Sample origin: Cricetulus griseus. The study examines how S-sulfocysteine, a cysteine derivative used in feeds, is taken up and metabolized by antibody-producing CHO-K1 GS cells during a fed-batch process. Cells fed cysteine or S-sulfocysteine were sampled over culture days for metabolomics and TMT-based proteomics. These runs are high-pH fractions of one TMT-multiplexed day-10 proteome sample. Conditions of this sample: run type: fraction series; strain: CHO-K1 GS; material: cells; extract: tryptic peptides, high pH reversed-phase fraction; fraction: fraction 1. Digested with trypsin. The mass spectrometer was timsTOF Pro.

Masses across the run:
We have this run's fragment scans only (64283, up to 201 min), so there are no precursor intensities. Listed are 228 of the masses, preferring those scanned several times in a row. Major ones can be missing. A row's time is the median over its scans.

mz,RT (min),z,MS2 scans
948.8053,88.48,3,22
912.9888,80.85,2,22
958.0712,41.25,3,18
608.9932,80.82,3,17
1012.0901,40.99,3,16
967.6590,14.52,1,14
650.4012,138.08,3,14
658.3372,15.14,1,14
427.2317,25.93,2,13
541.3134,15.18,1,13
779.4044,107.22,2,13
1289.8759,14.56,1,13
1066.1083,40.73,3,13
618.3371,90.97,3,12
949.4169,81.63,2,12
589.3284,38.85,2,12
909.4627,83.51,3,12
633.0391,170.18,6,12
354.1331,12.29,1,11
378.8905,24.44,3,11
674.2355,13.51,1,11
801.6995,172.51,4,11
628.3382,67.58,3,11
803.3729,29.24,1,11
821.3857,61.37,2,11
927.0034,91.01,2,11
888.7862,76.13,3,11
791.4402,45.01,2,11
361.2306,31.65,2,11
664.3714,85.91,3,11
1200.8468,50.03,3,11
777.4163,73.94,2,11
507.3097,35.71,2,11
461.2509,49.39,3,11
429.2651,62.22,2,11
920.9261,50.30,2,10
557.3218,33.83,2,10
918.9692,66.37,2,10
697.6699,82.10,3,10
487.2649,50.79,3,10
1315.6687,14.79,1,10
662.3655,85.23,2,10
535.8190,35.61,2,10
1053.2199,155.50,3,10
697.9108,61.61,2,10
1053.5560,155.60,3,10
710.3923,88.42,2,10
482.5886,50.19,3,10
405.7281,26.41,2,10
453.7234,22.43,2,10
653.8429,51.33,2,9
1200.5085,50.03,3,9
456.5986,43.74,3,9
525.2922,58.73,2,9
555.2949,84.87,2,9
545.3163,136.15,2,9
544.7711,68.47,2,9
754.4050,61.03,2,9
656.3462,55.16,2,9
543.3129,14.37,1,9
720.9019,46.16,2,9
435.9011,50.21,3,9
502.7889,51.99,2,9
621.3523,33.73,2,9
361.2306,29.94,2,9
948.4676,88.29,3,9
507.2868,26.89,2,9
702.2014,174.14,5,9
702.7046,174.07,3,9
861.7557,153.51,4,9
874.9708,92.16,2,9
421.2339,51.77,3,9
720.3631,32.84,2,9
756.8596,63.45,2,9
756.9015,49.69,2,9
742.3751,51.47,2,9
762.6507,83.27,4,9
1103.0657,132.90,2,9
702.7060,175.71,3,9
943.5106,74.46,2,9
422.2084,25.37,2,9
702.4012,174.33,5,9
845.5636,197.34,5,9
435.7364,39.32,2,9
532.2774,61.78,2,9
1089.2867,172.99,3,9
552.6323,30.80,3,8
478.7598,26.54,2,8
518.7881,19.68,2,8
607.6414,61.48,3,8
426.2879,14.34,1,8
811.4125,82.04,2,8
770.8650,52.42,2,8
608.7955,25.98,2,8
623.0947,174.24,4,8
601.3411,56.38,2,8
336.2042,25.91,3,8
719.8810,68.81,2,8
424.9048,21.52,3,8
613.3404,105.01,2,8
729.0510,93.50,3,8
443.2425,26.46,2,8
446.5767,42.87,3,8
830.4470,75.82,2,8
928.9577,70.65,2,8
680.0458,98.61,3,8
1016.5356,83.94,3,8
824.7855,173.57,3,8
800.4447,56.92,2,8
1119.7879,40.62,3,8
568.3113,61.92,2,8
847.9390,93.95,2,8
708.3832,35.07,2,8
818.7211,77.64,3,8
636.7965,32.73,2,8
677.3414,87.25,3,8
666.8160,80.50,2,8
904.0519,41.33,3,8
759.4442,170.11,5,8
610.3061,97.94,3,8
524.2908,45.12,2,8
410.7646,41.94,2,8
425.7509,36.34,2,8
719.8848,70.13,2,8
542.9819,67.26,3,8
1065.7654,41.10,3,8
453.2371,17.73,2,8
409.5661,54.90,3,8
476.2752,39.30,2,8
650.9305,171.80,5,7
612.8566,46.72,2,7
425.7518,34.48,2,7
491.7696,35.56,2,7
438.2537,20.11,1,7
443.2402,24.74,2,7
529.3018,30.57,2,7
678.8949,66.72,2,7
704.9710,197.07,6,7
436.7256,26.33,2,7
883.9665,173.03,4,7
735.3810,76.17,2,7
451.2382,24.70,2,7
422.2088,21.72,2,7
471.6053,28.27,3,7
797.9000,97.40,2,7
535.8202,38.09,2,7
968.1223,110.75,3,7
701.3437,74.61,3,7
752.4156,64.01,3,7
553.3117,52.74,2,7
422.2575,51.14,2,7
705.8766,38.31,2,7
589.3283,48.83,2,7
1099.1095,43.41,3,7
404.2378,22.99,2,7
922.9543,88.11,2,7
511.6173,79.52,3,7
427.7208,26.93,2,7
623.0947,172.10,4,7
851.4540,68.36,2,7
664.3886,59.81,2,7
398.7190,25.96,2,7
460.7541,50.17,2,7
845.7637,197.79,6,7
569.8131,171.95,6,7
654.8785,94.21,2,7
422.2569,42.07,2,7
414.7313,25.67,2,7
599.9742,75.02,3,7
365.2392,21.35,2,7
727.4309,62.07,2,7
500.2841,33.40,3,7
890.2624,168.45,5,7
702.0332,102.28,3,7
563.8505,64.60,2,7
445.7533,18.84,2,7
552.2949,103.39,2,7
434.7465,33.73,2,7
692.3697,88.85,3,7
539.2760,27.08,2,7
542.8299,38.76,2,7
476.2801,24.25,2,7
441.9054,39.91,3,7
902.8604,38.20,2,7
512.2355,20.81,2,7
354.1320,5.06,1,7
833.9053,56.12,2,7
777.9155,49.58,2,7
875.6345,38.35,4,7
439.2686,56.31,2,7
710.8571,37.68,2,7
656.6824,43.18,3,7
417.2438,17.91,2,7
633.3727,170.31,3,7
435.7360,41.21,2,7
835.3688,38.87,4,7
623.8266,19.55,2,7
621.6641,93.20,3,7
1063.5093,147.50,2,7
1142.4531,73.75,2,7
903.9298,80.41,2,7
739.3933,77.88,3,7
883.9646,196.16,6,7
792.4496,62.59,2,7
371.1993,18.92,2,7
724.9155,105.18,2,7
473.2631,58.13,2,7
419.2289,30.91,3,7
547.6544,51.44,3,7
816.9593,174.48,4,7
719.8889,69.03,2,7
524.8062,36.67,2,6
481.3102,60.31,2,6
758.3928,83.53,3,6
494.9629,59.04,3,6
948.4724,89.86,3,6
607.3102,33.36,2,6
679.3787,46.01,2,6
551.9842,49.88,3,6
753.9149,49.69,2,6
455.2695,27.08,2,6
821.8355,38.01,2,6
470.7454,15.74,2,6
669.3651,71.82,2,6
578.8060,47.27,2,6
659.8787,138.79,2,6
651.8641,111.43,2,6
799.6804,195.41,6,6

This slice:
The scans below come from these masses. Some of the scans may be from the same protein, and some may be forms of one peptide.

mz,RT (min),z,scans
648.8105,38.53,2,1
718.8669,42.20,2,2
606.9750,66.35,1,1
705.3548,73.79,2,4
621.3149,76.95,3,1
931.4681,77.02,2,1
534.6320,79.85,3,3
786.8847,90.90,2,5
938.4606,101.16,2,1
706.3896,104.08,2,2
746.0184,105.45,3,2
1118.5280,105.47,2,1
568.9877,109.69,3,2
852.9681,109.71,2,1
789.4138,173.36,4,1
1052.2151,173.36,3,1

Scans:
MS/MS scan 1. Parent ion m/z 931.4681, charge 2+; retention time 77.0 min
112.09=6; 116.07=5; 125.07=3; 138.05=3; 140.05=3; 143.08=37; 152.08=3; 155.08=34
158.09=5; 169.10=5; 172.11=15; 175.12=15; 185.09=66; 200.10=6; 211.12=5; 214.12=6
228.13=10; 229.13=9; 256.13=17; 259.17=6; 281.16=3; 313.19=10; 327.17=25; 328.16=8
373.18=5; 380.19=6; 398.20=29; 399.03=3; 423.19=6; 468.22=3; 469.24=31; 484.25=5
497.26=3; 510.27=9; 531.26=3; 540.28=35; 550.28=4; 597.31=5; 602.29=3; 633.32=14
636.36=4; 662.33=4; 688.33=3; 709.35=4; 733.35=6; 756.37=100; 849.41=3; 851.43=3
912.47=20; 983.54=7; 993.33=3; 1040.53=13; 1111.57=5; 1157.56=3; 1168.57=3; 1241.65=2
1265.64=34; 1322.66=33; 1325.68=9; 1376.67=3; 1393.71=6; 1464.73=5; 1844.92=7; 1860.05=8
Proposed peptide: [+42.0106]-AAAAAAAGPGAGAGVPGAGGGGGAR
Estimated confidence: confident
Runners-up: none close
Assigned peaks:
internal AA	143.08
internal GP	155.08
y1-NH3+	158.09
y1+	175.12
b2+	185.09
internal AAG	200.10
a3+	228.13
y2-NH3+	229.13
b3+	256.13
b4+	327.17
b5-H2O+	380.19
b5+	398.20
b6+	469.24
y7+	531.26
b7+	540.28
b8+	597.31
y8+	602.29
y17++	633.32
b10-H2O+	733.35
y10+	756.37
y12+	912.47
y14+	1040.53
y15+	1111.57
y16+	1168.57
y17+	1265.64
y18+	1322.66
y19-NH3+	1376.67
y19+	1393.71
y20+	1464.73

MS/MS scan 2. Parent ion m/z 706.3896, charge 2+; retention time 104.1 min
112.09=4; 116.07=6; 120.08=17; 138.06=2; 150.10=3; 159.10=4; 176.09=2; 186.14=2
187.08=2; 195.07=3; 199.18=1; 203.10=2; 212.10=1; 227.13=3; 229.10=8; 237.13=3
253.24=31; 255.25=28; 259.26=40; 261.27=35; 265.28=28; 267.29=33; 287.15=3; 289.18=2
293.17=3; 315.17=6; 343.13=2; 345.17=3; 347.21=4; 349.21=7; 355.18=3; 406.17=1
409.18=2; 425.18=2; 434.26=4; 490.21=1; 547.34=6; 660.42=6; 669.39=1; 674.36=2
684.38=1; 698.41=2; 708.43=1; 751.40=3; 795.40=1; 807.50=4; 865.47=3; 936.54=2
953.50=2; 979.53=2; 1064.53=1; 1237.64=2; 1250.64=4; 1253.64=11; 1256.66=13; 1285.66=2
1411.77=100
Proposed peptide: [+304.2071]-ELIFEETAR
Estimated confidence: probable
Runners-up: none close
Assigned peaks:
Imm-R-NH3	112.09
Imm-F	120.08
y3+	347.21
b1+	434.26
b2+	547.34
b3+	660.42
b4+	807.50
b5+	936.54
b8+	1237.64
parent+	1411.77

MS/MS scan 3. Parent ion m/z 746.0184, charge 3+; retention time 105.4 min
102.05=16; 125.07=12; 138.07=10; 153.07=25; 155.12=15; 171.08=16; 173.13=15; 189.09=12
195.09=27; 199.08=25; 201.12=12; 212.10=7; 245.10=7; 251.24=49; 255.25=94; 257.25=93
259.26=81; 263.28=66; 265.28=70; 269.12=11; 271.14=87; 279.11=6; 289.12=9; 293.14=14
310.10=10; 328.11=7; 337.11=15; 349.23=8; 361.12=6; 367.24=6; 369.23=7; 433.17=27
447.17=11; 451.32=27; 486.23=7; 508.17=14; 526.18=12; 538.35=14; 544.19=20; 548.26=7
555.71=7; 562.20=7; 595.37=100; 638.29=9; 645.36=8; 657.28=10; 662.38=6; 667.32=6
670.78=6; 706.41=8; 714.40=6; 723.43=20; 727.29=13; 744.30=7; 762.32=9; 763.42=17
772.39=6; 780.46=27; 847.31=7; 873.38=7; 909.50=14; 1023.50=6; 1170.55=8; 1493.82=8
Proposed peptide: [+42.0106]-STDTDLSLSSYDEGQGSK[+304.2071]
Estimated confidence: confident
Runners-up: none close
Assigned peaks:
a1+	102.05
b3-H2O+	328.11
b4+	447.17
y1+	451.32
y2+	538.35
b5-H2O+	544.19
b5+	562.20
y3+	595.37
b6-H2O+	657.28
y4-NH3+	706.41
y4+	723.43
b7-H2O+	744.30
b7+	762.32
y5-NH3+	763.42
y12-H2O++	772.39
y5+	780.46
y6+	909.50
y8-NH3+	1170.55

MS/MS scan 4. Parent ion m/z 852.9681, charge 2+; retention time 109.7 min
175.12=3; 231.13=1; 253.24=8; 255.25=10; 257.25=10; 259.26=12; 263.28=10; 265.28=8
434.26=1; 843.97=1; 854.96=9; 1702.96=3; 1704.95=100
Proposed peptide: [+304.2071]-ETAGVEAIQLVDR
Estimated confidence: possible
Runners-up: none close
Assigned peaks:
y1+	175.12
b1+	434.26
parent-H2O++	843.97
parent+	1704.95

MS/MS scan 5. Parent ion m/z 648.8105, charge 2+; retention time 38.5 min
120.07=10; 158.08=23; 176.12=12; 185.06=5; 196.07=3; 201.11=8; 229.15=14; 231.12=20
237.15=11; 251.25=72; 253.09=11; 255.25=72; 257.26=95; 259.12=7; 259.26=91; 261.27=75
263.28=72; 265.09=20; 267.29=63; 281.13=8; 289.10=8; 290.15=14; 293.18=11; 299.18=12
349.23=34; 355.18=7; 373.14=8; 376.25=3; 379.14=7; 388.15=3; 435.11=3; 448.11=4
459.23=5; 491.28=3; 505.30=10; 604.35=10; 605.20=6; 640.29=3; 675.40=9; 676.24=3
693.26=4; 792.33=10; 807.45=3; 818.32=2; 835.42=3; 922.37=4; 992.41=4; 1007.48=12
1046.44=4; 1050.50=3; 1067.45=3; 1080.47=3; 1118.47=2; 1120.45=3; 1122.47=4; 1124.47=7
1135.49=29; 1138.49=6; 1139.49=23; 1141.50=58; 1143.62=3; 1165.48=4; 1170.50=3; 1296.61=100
Proposed peptide: [+304.2071]-AEVAC[+57.0215]GDDR
Estimated confidence: likely
Runners-up: none close
Assigned peaks:
y2+	290.15
b1+	376.25
y3-NH3+	388.15
b2+	505.30
b3+	604.35
y5-NH3+	605.20
parent-NH3++	640.29
b4+	675.40
y6-NH3+	676.24
y6+	693.26
y7+	792.33
b5+	835.42
b7+	1007.48
parent+	1296.61

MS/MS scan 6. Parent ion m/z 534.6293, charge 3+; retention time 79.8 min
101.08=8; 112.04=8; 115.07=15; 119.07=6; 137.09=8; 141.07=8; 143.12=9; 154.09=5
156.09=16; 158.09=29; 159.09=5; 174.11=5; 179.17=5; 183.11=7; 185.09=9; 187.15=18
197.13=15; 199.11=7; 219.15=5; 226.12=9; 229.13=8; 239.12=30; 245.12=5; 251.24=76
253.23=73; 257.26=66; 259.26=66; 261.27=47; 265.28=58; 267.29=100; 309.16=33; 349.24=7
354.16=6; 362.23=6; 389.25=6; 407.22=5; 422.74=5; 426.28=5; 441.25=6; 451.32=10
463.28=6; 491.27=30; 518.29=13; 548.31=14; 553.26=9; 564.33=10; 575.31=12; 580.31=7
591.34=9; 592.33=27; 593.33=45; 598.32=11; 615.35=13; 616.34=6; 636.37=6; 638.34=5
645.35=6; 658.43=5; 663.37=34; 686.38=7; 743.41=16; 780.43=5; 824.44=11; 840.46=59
Proposed peptide: [+304.2071]-GETAVPGAPETLR
Estimated confidence: confident
Runners-up: none close
Assigned peaks:
y1-NH3+	158.09
internal PGA	226.12
b1+	362.23
y3+	389.25
a2+	463.28
b2+	491.27
y4+	518.29
internal PGAPET	553.26
a3+	564.33
b3+	592.33
y5-NH3+	598.32
y5+	615.35
b4-H2O+	645.35
b4+	663.37
y6+	686.38
y7+	743.41
y8+	840.46

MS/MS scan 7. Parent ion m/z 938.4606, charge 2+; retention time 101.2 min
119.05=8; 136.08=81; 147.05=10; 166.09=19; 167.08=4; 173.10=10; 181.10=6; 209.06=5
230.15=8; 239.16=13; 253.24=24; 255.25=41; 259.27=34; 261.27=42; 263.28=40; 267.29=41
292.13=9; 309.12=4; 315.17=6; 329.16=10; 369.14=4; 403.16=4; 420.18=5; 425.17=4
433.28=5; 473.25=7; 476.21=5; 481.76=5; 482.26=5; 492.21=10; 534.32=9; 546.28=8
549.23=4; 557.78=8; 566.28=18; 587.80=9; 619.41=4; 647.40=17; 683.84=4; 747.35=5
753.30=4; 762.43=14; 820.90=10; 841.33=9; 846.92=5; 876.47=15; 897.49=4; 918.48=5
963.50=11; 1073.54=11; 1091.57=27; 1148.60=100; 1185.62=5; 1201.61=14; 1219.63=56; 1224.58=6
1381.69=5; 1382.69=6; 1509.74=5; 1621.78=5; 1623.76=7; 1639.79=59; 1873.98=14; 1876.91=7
Proposed peptide: [+304.2071]-QTIDNSQGAYQEAF
Estimated confidence: probable
Runners-up: none close
Assigned peaks:
Imm-Y	136.08
y1+	166.09
internal YQ	292.13
b1+	433.28
y4-H2O+	476.21
internal AYQE	492.21
b2+	534.32
a3+	619.41
b3+	647.40
b4+	762.43
b5+	876.47
b6+	963.50
b7-H2O+	1073.54
b7+	1091.57
b8+	1148.60
b9-H2O+	1201.61
b9+	1219.63
b10+	1382.69
b12-H2O+	1621.78
b12+	1639.79

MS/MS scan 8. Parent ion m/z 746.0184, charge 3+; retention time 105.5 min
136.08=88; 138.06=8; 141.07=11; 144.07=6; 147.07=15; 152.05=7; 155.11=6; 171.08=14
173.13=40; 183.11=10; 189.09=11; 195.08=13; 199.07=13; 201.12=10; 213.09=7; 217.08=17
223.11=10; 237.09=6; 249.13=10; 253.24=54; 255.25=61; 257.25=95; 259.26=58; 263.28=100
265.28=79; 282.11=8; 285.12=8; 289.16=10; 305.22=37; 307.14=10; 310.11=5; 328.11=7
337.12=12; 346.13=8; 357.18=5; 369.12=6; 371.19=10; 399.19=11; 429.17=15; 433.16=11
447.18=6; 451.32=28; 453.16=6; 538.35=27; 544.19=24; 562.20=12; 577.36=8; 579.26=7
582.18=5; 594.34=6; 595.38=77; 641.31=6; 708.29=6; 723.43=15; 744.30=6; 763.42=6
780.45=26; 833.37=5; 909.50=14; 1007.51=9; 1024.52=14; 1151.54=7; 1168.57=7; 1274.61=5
Same precursor as scan 3 and at about the same time. Shared peaks include that scan's b4+, b5+, y1+, y2+, y3+, y4+, y5+ and y6+.
Proposed peptide: [+42.0106]-STDTDLSLSSYDEGQGSK[+304.2071]
Estimated confidence: confident
Runners-up: none close
Assigned peaks:
Imm-Y	136.08
b2-H2O+	213.09
intact tag	305.22
b3-H2O+	328.11
b3+	346.13
b4-H2O+	429.17
internal TDTD	433.16
b4+	447.18
y1+	451.32
internal SSYD	453.16
y2+	538.35
b5-H2O+	544.19
b5+	562.20
y3-H2O+	577.36
y3+	595.38
y4+	723.43
b7-H2O+	744.30
y5-NH3+	763.42
y5+	780.45
y6+	909.50
y7-NH3+	1007.51
y7+	1024.52
y9+	1274.61

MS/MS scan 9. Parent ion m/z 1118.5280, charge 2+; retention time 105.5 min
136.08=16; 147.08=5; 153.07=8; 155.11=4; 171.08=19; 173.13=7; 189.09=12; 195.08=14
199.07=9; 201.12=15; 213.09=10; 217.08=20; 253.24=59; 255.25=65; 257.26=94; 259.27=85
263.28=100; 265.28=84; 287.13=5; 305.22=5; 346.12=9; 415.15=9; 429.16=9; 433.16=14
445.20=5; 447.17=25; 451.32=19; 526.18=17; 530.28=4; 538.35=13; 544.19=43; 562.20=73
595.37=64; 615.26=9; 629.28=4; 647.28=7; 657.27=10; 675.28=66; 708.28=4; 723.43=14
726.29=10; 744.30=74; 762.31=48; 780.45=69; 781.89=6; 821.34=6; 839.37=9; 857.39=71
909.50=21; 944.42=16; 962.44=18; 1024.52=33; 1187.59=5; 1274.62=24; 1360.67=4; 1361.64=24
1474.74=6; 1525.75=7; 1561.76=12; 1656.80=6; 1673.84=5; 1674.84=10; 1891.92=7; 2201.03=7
The same neutral mass as scan 3, at another charge and at about the same time. The peaks in common include scan 3's b5+, b7+, y1+, y2+, y3+, y4+, y5+ and y6+.
Proposed peptide: [+42.0106]-STDTDLSLSSYDEGQGSK[+304.2071]
Estimated confidence: confident
Runners-up: none close
Assigned peaks:
Imm-Y	136.08
internal TD-CO	189.09
b2-H2O+	213.09
internal TD	217.08
intact tag	305.22
b3+	346.12
b4-H2O+	429.16
internal TDTD	433.16
internal DTDL	445.20
b4+	447.17
y1+	451.32
y2+	538.35
b5-H2O+	544.19
b5+	562.20
y3+	595.37
b6-H2O+	657.27
b6+	675.28
y4+	723.43
b7-H2O+	744.30
b7+	762.31
y5+	780.45
b8-H2O+	857.39
y6+	909.50
b9-H2O+	944.42
b9+	962.44
y7+	1024.52
y8+	1187.59
y9+	1274.62
y10+	1361.64
y11+	1474.74
y12+	1561.76
y13+	1674.84

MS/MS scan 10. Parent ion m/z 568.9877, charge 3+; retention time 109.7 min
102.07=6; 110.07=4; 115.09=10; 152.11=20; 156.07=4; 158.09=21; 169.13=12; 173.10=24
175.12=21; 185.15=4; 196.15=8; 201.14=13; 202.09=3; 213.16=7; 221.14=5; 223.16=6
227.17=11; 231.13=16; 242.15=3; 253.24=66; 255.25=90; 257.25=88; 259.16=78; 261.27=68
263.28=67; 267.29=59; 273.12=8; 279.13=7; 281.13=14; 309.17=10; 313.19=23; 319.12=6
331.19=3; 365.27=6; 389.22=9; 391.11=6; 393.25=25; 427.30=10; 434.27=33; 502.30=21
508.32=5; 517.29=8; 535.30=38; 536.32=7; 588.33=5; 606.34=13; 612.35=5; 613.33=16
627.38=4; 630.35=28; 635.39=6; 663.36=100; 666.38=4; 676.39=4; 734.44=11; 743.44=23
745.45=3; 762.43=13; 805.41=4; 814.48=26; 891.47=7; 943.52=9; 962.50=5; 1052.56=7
Proposed peptide: [+304.2071]-ETAGVEAIQLVDR
Estimated confidence: confident
Runners-up: none close
Assigned peaks:
y1+	175.12
y2-NH3+	273.12
internal AIQ	313.19
y3+	389.22
b1+	434.27
y4+	502.30
b2-H2O+	517.29
b2+	535.30
b3-H2O+	588.33
b3+	606.34
y5-H2O+	612.35
y5-NH3+	613.33
y5+	630.35
b4+	663.36
a5+	734.44
y6+	743.44
b5+	762.43
y7+	814.48
b6+	891.47
y8+	943.52
b7+	962.50

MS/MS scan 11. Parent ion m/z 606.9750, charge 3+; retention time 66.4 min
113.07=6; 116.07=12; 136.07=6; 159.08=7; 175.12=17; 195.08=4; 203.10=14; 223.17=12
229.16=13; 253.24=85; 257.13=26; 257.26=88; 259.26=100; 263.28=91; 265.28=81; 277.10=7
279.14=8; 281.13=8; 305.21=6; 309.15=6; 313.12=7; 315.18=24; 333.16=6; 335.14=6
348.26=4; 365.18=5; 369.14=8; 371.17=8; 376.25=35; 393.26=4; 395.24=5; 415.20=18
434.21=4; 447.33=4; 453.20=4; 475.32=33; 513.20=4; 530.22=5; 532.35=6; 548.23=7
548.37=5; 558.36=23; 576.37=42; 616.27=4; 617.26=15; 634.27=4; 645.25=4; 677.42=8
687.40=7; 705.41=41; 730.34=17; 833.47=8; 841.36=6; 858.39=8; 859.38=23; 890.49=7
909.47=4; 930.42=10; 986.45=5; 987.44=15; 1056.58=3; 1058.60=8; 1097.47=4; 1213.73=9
Proposed peptide: [+304.2071]-AVTEQGAE[-18.0106]LSNEER
Estimated confidence: probable
Runners-up: none close
Assigned peaks:
y1+	175.12
intact tag	305.21
a1+	348.26
y6-H2O++	365.18
b1+	376.25
y3-H2O+	415.20
a2+	447.33
b2+	475.32
y4-NH3+	530.22
a3+	548.37
b3-H2O+	558.36
b3+	576.37
y5-H2O+	616.27
y5-NH3+	617.26
a4+	677.42
b4-H2O+	687.40
b4+	705.41
y6-NH3+	730.34
b5+	833.47
y7-NH3+	841.36
y7+	858.39
b6+	890.49
y9+	986.45
y10-NH3+	1097.47

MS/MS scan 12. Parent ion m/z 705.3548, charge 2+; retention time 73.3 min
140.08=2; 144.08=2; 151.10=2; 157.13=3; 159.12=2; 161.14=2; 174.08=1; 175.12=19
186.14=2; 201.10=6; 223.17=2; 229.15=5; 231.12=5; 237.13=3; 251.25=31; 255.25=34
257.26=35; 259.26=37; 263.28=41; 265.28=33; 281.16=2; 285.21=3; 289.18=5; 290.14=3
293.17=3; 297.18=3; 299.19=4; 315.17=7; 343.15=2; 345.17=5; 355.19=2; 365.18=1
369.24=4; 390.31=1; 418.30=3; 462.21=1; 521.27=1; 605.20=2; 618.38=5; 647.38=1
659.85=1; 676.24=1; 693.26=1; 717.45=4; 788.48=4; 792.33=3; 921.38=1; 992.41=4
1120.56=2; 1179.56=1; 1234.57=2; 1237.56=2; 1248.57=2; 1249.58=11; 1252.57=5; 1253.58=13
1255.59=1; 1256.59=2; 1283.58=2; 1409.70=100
Proposed peptide: [+304.2071]-LAEVAC[+57.0215]GDDR
Estimated confidence: probable
Runners-up: none close
Assigned peaks:
y1+	175.12
y2+	290.14
a1+	390.31
y5-NH3+	605.20
b3+	618.38
y6-NH3+	676.24
y6+	693.26
b4+	717.45
b5+	788.48
y7+	792.33
y8+	921.38
y9+	992.41
b8+	1120.56
parent+	1409.70

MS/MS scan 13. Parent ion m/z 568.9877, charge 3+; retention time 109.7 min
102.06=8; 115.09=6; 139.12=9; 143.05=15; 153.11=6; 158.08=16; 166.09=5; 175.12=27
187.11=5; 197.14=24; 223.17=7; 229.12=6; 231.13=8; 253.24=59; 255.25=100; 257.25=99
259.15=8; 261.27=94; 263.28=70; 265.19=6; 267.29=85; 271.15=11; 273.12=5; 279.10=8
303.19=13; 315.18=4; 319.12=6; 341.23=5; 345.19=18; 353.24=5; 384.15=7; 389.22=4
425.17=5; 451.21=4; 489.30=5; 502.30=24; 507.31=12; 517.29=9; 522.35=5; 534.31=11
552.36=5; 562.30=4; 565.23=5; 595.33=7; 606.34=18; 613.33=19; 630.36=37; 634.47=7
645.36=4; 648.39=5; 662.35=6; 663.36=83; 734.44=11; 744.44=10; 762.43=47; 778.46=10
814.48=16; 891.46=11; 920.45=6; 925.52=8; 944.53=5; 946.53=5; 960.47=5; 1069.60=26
The same precursor as scan 10 and at about the same time. The peaks in common include scan 10's b3+, b4+, b5+, y1+, y3+, y4+, y5+ and y7+.
Proposed peptide: [+304.2071]-ETAGVEAIQLVDR
Estimated confidence: confident
Runners-up: none close
Assigned peaks:
Imm-E	102.06
y1+	175.12
y2-NH3+	273.12
y3+	389.22
y4+	502.30
a2+	507.31
b2-H2O+	517.29
b3+	606.34
y5-NH3+	613.33
y5+	630.36
b4-H2O+	645.36
b4+	663.36
b5+	762.43
y7+	814.48
y8-H2O+	925.52

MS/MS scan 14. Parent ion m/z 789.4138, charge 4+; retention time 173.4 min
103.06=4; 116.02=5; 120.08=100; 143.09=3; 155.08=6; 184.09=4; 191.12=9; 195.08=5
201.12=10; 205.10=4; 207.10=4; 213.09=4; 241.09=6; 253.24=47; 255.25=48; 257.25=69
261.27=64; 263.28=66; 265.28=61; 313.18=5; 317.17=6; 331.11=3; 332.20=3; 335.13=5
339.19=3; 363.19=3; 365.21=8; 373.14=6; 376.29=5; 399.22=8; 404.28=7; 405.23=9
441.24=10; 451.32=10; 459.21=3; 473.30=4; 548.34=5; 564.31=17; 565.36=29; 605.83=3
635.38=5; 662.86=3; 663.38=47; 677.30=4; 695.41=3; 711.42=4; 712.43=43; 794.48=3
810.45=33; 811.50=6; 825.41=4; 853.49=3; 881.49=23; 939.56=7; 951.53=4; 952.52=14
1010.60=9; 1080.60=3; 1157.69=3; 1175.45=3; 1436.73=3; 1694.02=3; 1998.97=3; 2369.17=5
Proposed peptide: [+304.2071]-VC[+57.0215]VFAAQEDLETMQAFAQVFNK[+304.2071]
Estimated confidence: confident
Runners-up: none close
Assigned peaks:
Imm-F	120.08
internal QED	373.14
a1+	376.29
b1+	404.28
y1+	451.32
y2-NH3+	548.34
b2+	564.31
y2+	565.36
a3+	635.38
b3+	663.38
y3-NH3+	695.41
y3+	712.43
y4-NH3+	794.48
b4+	810.45
y4+	811.50
a5+	853.49
b5+	881.49
y5+	939.56
b6+	952.52
y6+	1010.60
b7+	1080.60

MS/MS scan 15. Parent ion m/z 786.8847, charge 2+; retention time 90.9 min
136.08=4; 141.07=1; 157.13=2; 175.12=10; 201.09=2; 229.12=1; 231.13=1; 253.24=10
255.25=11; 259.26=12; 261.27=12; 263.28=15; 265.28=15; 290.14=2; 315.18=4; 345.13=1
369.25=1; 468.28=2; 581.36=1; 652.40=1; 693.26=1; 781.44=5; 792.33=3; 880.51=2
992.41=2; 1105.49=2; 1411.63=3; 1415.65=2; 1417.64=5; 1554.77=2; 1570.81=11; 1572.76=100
Relative to scan 12, the neutral mass is about 163.06 Da heavier. Recurring here: scan 12's y1+, y2+, y6+, y7+ and y9+. Moved by the same mass: scan 12's b3+ to 781.44 (b4+ here), b4+ to 880.51 (b5+ here).
Proposed peptide: [+304.2071]-YLAEVAC[+57.0215]GDDR
Estimated confidence: probable
Runners-up: none close
Assigned peaks:
Imm-Y	136.08
y1+	175.12
y2+	290.14
b1+	468.28
b2+	581.36
b3+	652.40
y6+	693.26
b4+	781.44
y7+	792.33
b5+	880.51
y9+	992.41
y10+	1105.49
parent+	1572.76

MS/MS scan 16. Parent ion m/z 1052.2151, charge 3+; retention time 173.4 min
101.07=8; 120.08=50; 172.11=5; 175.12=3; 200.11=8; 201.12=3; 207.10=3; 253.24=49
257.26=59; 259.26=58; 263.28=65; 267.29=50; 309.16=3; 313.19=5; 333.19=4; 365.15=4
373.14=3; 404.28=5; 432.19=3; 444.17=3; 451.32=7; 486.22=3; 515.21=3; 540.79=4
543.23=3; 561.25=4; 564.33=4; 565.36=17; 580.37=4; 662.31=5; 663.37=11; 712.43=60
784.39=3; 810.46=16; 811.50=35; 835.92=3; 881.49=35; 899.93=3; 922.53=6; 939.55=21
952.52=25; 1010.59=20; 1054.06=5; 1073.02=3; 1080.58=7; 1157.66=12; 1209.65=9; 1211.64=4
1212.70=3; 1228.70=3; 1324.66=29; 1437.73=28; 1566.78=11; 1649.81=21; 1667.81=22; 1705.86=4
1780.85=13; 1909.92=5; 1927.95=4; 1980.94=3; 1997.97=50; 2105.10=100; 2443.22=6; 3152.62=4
The same neutral mass as scan 14, at another charge and at about the same time. Recurring here: scan 14's b6+, b7+, y1+, y2+, y3+, y4+, y5+ and y6+.
Proposed peptide: [+304.2071]-VC[+57.0215]VFAAQEDLETMQAFAQVFNK[+304.2071]
Estimated confidence: confident
Runners-up: none close
Assigned peaks:
Imm-Q	101.07
Imm-F	120.08
internal QED	373.14
b1+	404.28
internal TMQA	432.19
internal AQED	444.17
y1+	451.32
internal QEDL	486.22
y2+	565.36
b3+	663.37
y3+	712.43
b4+	810.46
y4+	811.50
b5+	881.49
y5-NH3+	922.53
y5+	939.55
b6+	952.52
y6+	1010.59
b7+	1080.58
y7+	1157.66
y8+	1228.70
b9+	1324.66
b10+	1437.73
b11+	1566.78
b12-H2O+	1649.81
b12+	1667.81
b13-H2O+	1780.85
b14-NH3+	1909.92
b15-NH3+	1980.94
b15+	1997.97
b19+	2443.22

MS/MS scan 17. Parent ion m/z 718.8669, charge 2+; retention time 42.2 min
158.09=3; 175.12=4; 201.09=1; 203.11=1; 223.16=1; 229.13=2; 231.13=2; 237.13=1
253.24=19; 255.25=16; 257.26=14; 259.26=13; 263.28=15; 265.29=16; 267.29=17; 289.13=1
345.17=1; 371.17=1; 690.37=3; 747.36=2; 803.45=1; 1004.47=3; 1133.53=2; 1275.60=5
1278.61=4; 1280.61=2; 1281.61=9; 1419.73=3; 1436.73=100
Proposed peptide: [+304.2071]-QGAELSNEER
Estimated confidence: probable
Runners-up: none close
Assigned peaks:
y1-NH3+	158.09
y1+	175.12
b4+	690.37
y6+	747.36
b5+	803.45
y9+	1004.47
parent+	1436.73

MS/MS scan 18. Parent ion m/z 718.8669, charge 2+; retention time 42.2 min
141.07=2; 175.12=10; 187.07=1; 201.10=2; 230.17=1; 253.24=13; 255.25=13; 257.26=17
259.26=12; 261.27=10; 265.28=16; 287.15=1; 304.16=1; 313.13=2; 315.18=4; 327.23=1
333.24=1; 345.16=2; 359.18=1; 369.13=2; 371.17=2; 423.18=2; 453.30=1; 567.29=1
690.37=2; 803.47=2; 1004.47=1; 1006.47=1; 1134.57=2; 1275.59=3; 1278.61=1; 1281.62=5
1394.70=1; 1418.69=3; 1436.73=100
The same precursor as scan 17 and at about the same time. Recurring here: that scan's b4+, b5+, y1+ and y9+.
Proposed peptide: [+304.2071]-QGAELSNEER
Estimated confidence: probable
Runners-up: none close
Assigned peaks:
y1+	175.12
y2+	304.16
b4+	690.37
b5+	803.47
y9+	1004.47
parent+	1436.73

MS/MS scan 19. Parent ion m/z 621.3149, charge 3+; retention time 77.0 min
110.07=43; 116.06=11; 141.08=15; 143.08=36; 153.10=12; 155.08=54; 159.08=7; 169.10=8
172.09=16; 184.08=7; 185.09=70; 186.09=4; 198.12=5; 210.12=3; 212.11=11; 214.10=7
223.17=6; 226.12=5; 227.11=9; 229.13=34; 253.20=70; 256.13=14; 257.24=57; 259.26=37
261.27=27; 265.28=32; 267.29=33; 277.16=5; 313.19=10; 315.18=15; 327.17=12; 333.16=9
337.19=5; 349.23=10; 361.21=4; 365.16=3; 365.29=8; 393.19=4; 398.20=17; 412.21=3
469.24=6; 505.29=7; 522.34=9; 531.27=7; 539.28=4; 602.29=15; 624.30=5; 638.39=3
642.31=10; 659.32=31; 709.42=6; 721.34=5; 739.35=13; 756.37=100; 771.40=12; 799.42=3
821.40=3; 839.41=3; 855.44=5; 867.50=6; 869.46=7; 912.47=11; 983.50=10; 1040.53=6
Same neutral mass as scan 1, in a different charge state and at about the same time. Recurring here: that scan's b4+, b5+, b6+, y7+, y8+, y10+, y12+ and y14+.
Proposed peptide: [+42.0106]-AAAAAAAGPGAGAGVPGAGGGGGAR
Estimated confidence: confident
Runners-up: none close
Assigned peaks:
b2+	185.09
internal GAG	186.09
y2-NH3+	229.13
b3+	256.13
b4+	327.17
b5+	398.20
b6+	469.24
y7+	531.27
y8+	602.29
y9-NH3+	642.31
y9+	659.32
y10-NH3+	739.35
y10+	756.37
y23++	839.41
y11+	855.44
y12+	912.47
y13+	983.50
y14+	1040.53

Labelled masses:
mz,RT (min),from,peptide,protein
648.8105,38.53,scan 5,[+304.2071]-AEVAC[+57.0215]GDDR (uncertain),"Ywhaq, if the peptide is right"
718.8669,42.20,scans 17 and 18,[+304.2071]-QGAELSNEER,Ywhaq
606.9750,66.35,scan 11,[+304.2071]-AVTEQGAE[-18.0106]LSNEER,Ywhaq
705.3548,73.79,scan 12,[+304.2071]-LAEVAC[+57.0215]GDDR,Ywhaq
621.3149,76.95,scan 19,[+42.0106]-AAAAAAAGPGAGAGVPGAGGGGGAR,Sugar phosphate transporter domain-containing protein (A0A8C2QCZ9)
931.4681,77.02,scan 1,[+42.0106]-AAAAAAAGPGAGAGVPGAGGGGGAR,Sugar phosphate transporter domain-containing protein (A0A8C2QCZ9)
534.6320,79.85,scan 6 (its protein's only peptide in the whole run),[+304.2071]-GETAVPGAPETLR,Pgp (rests on one peptide)
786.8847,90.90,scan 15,[+304.2071]-YLAEVAC[+57.0215]GDDR,Ywhaq
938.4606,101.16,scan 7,[+304.2071]-QTIDNSQGAYQEAF,Ywhaq
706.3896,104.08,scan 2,[+304.2071]-ELIFEETAR,Mapk1
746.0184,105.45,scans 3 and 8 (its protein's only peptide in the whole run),[+42.0106]-STDTDLSLSSYDEGQGSK[+304.2071],"Hypoxia induced protein, domain containing protein (A0A061I779) (rests on one peptide)"
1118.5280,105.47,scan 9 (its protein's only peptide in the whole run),[+42.0106]-STDTDLSLSSYDEGQGSK[+304.2071],"Hypoxia induced protein, domain containing protein (A0A061I779) (rests on one peptide)"
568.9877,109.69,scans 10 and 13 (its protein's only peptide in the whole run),[+304.2071]-ETAGVEAIQLVDR,P3h2 (rests on one peptide)
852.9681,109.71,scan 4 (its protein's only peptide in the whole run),[+304.2071]-ETAGVEAIQLVDR (uncertain),"P3h2, if the peptide is right (rests on one peptide)"
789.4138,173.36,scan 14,[+304.2071]-VC[+57.0215]VFAAQEDLETMQAFAQVFNK[+304.2071],xanthine dehydrogenase (G3HUL2)
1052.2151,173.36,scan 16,[+304.2071]-VC[+57.0215]VFAAQEDLETMQAFAQVFNK[+304.2071],xanthine dehydrogenase (G3HUL2)

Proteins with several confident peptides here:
- Scans 7, 11, 12, 15, 17 and 18: 5 peptides of 14-3-3 protein theta (Ywhaq, A0A8C2N6A1). These scans cover residues 28-41, 128-138 and 140-153 of its 245 residues. Scan 5 may belong here too.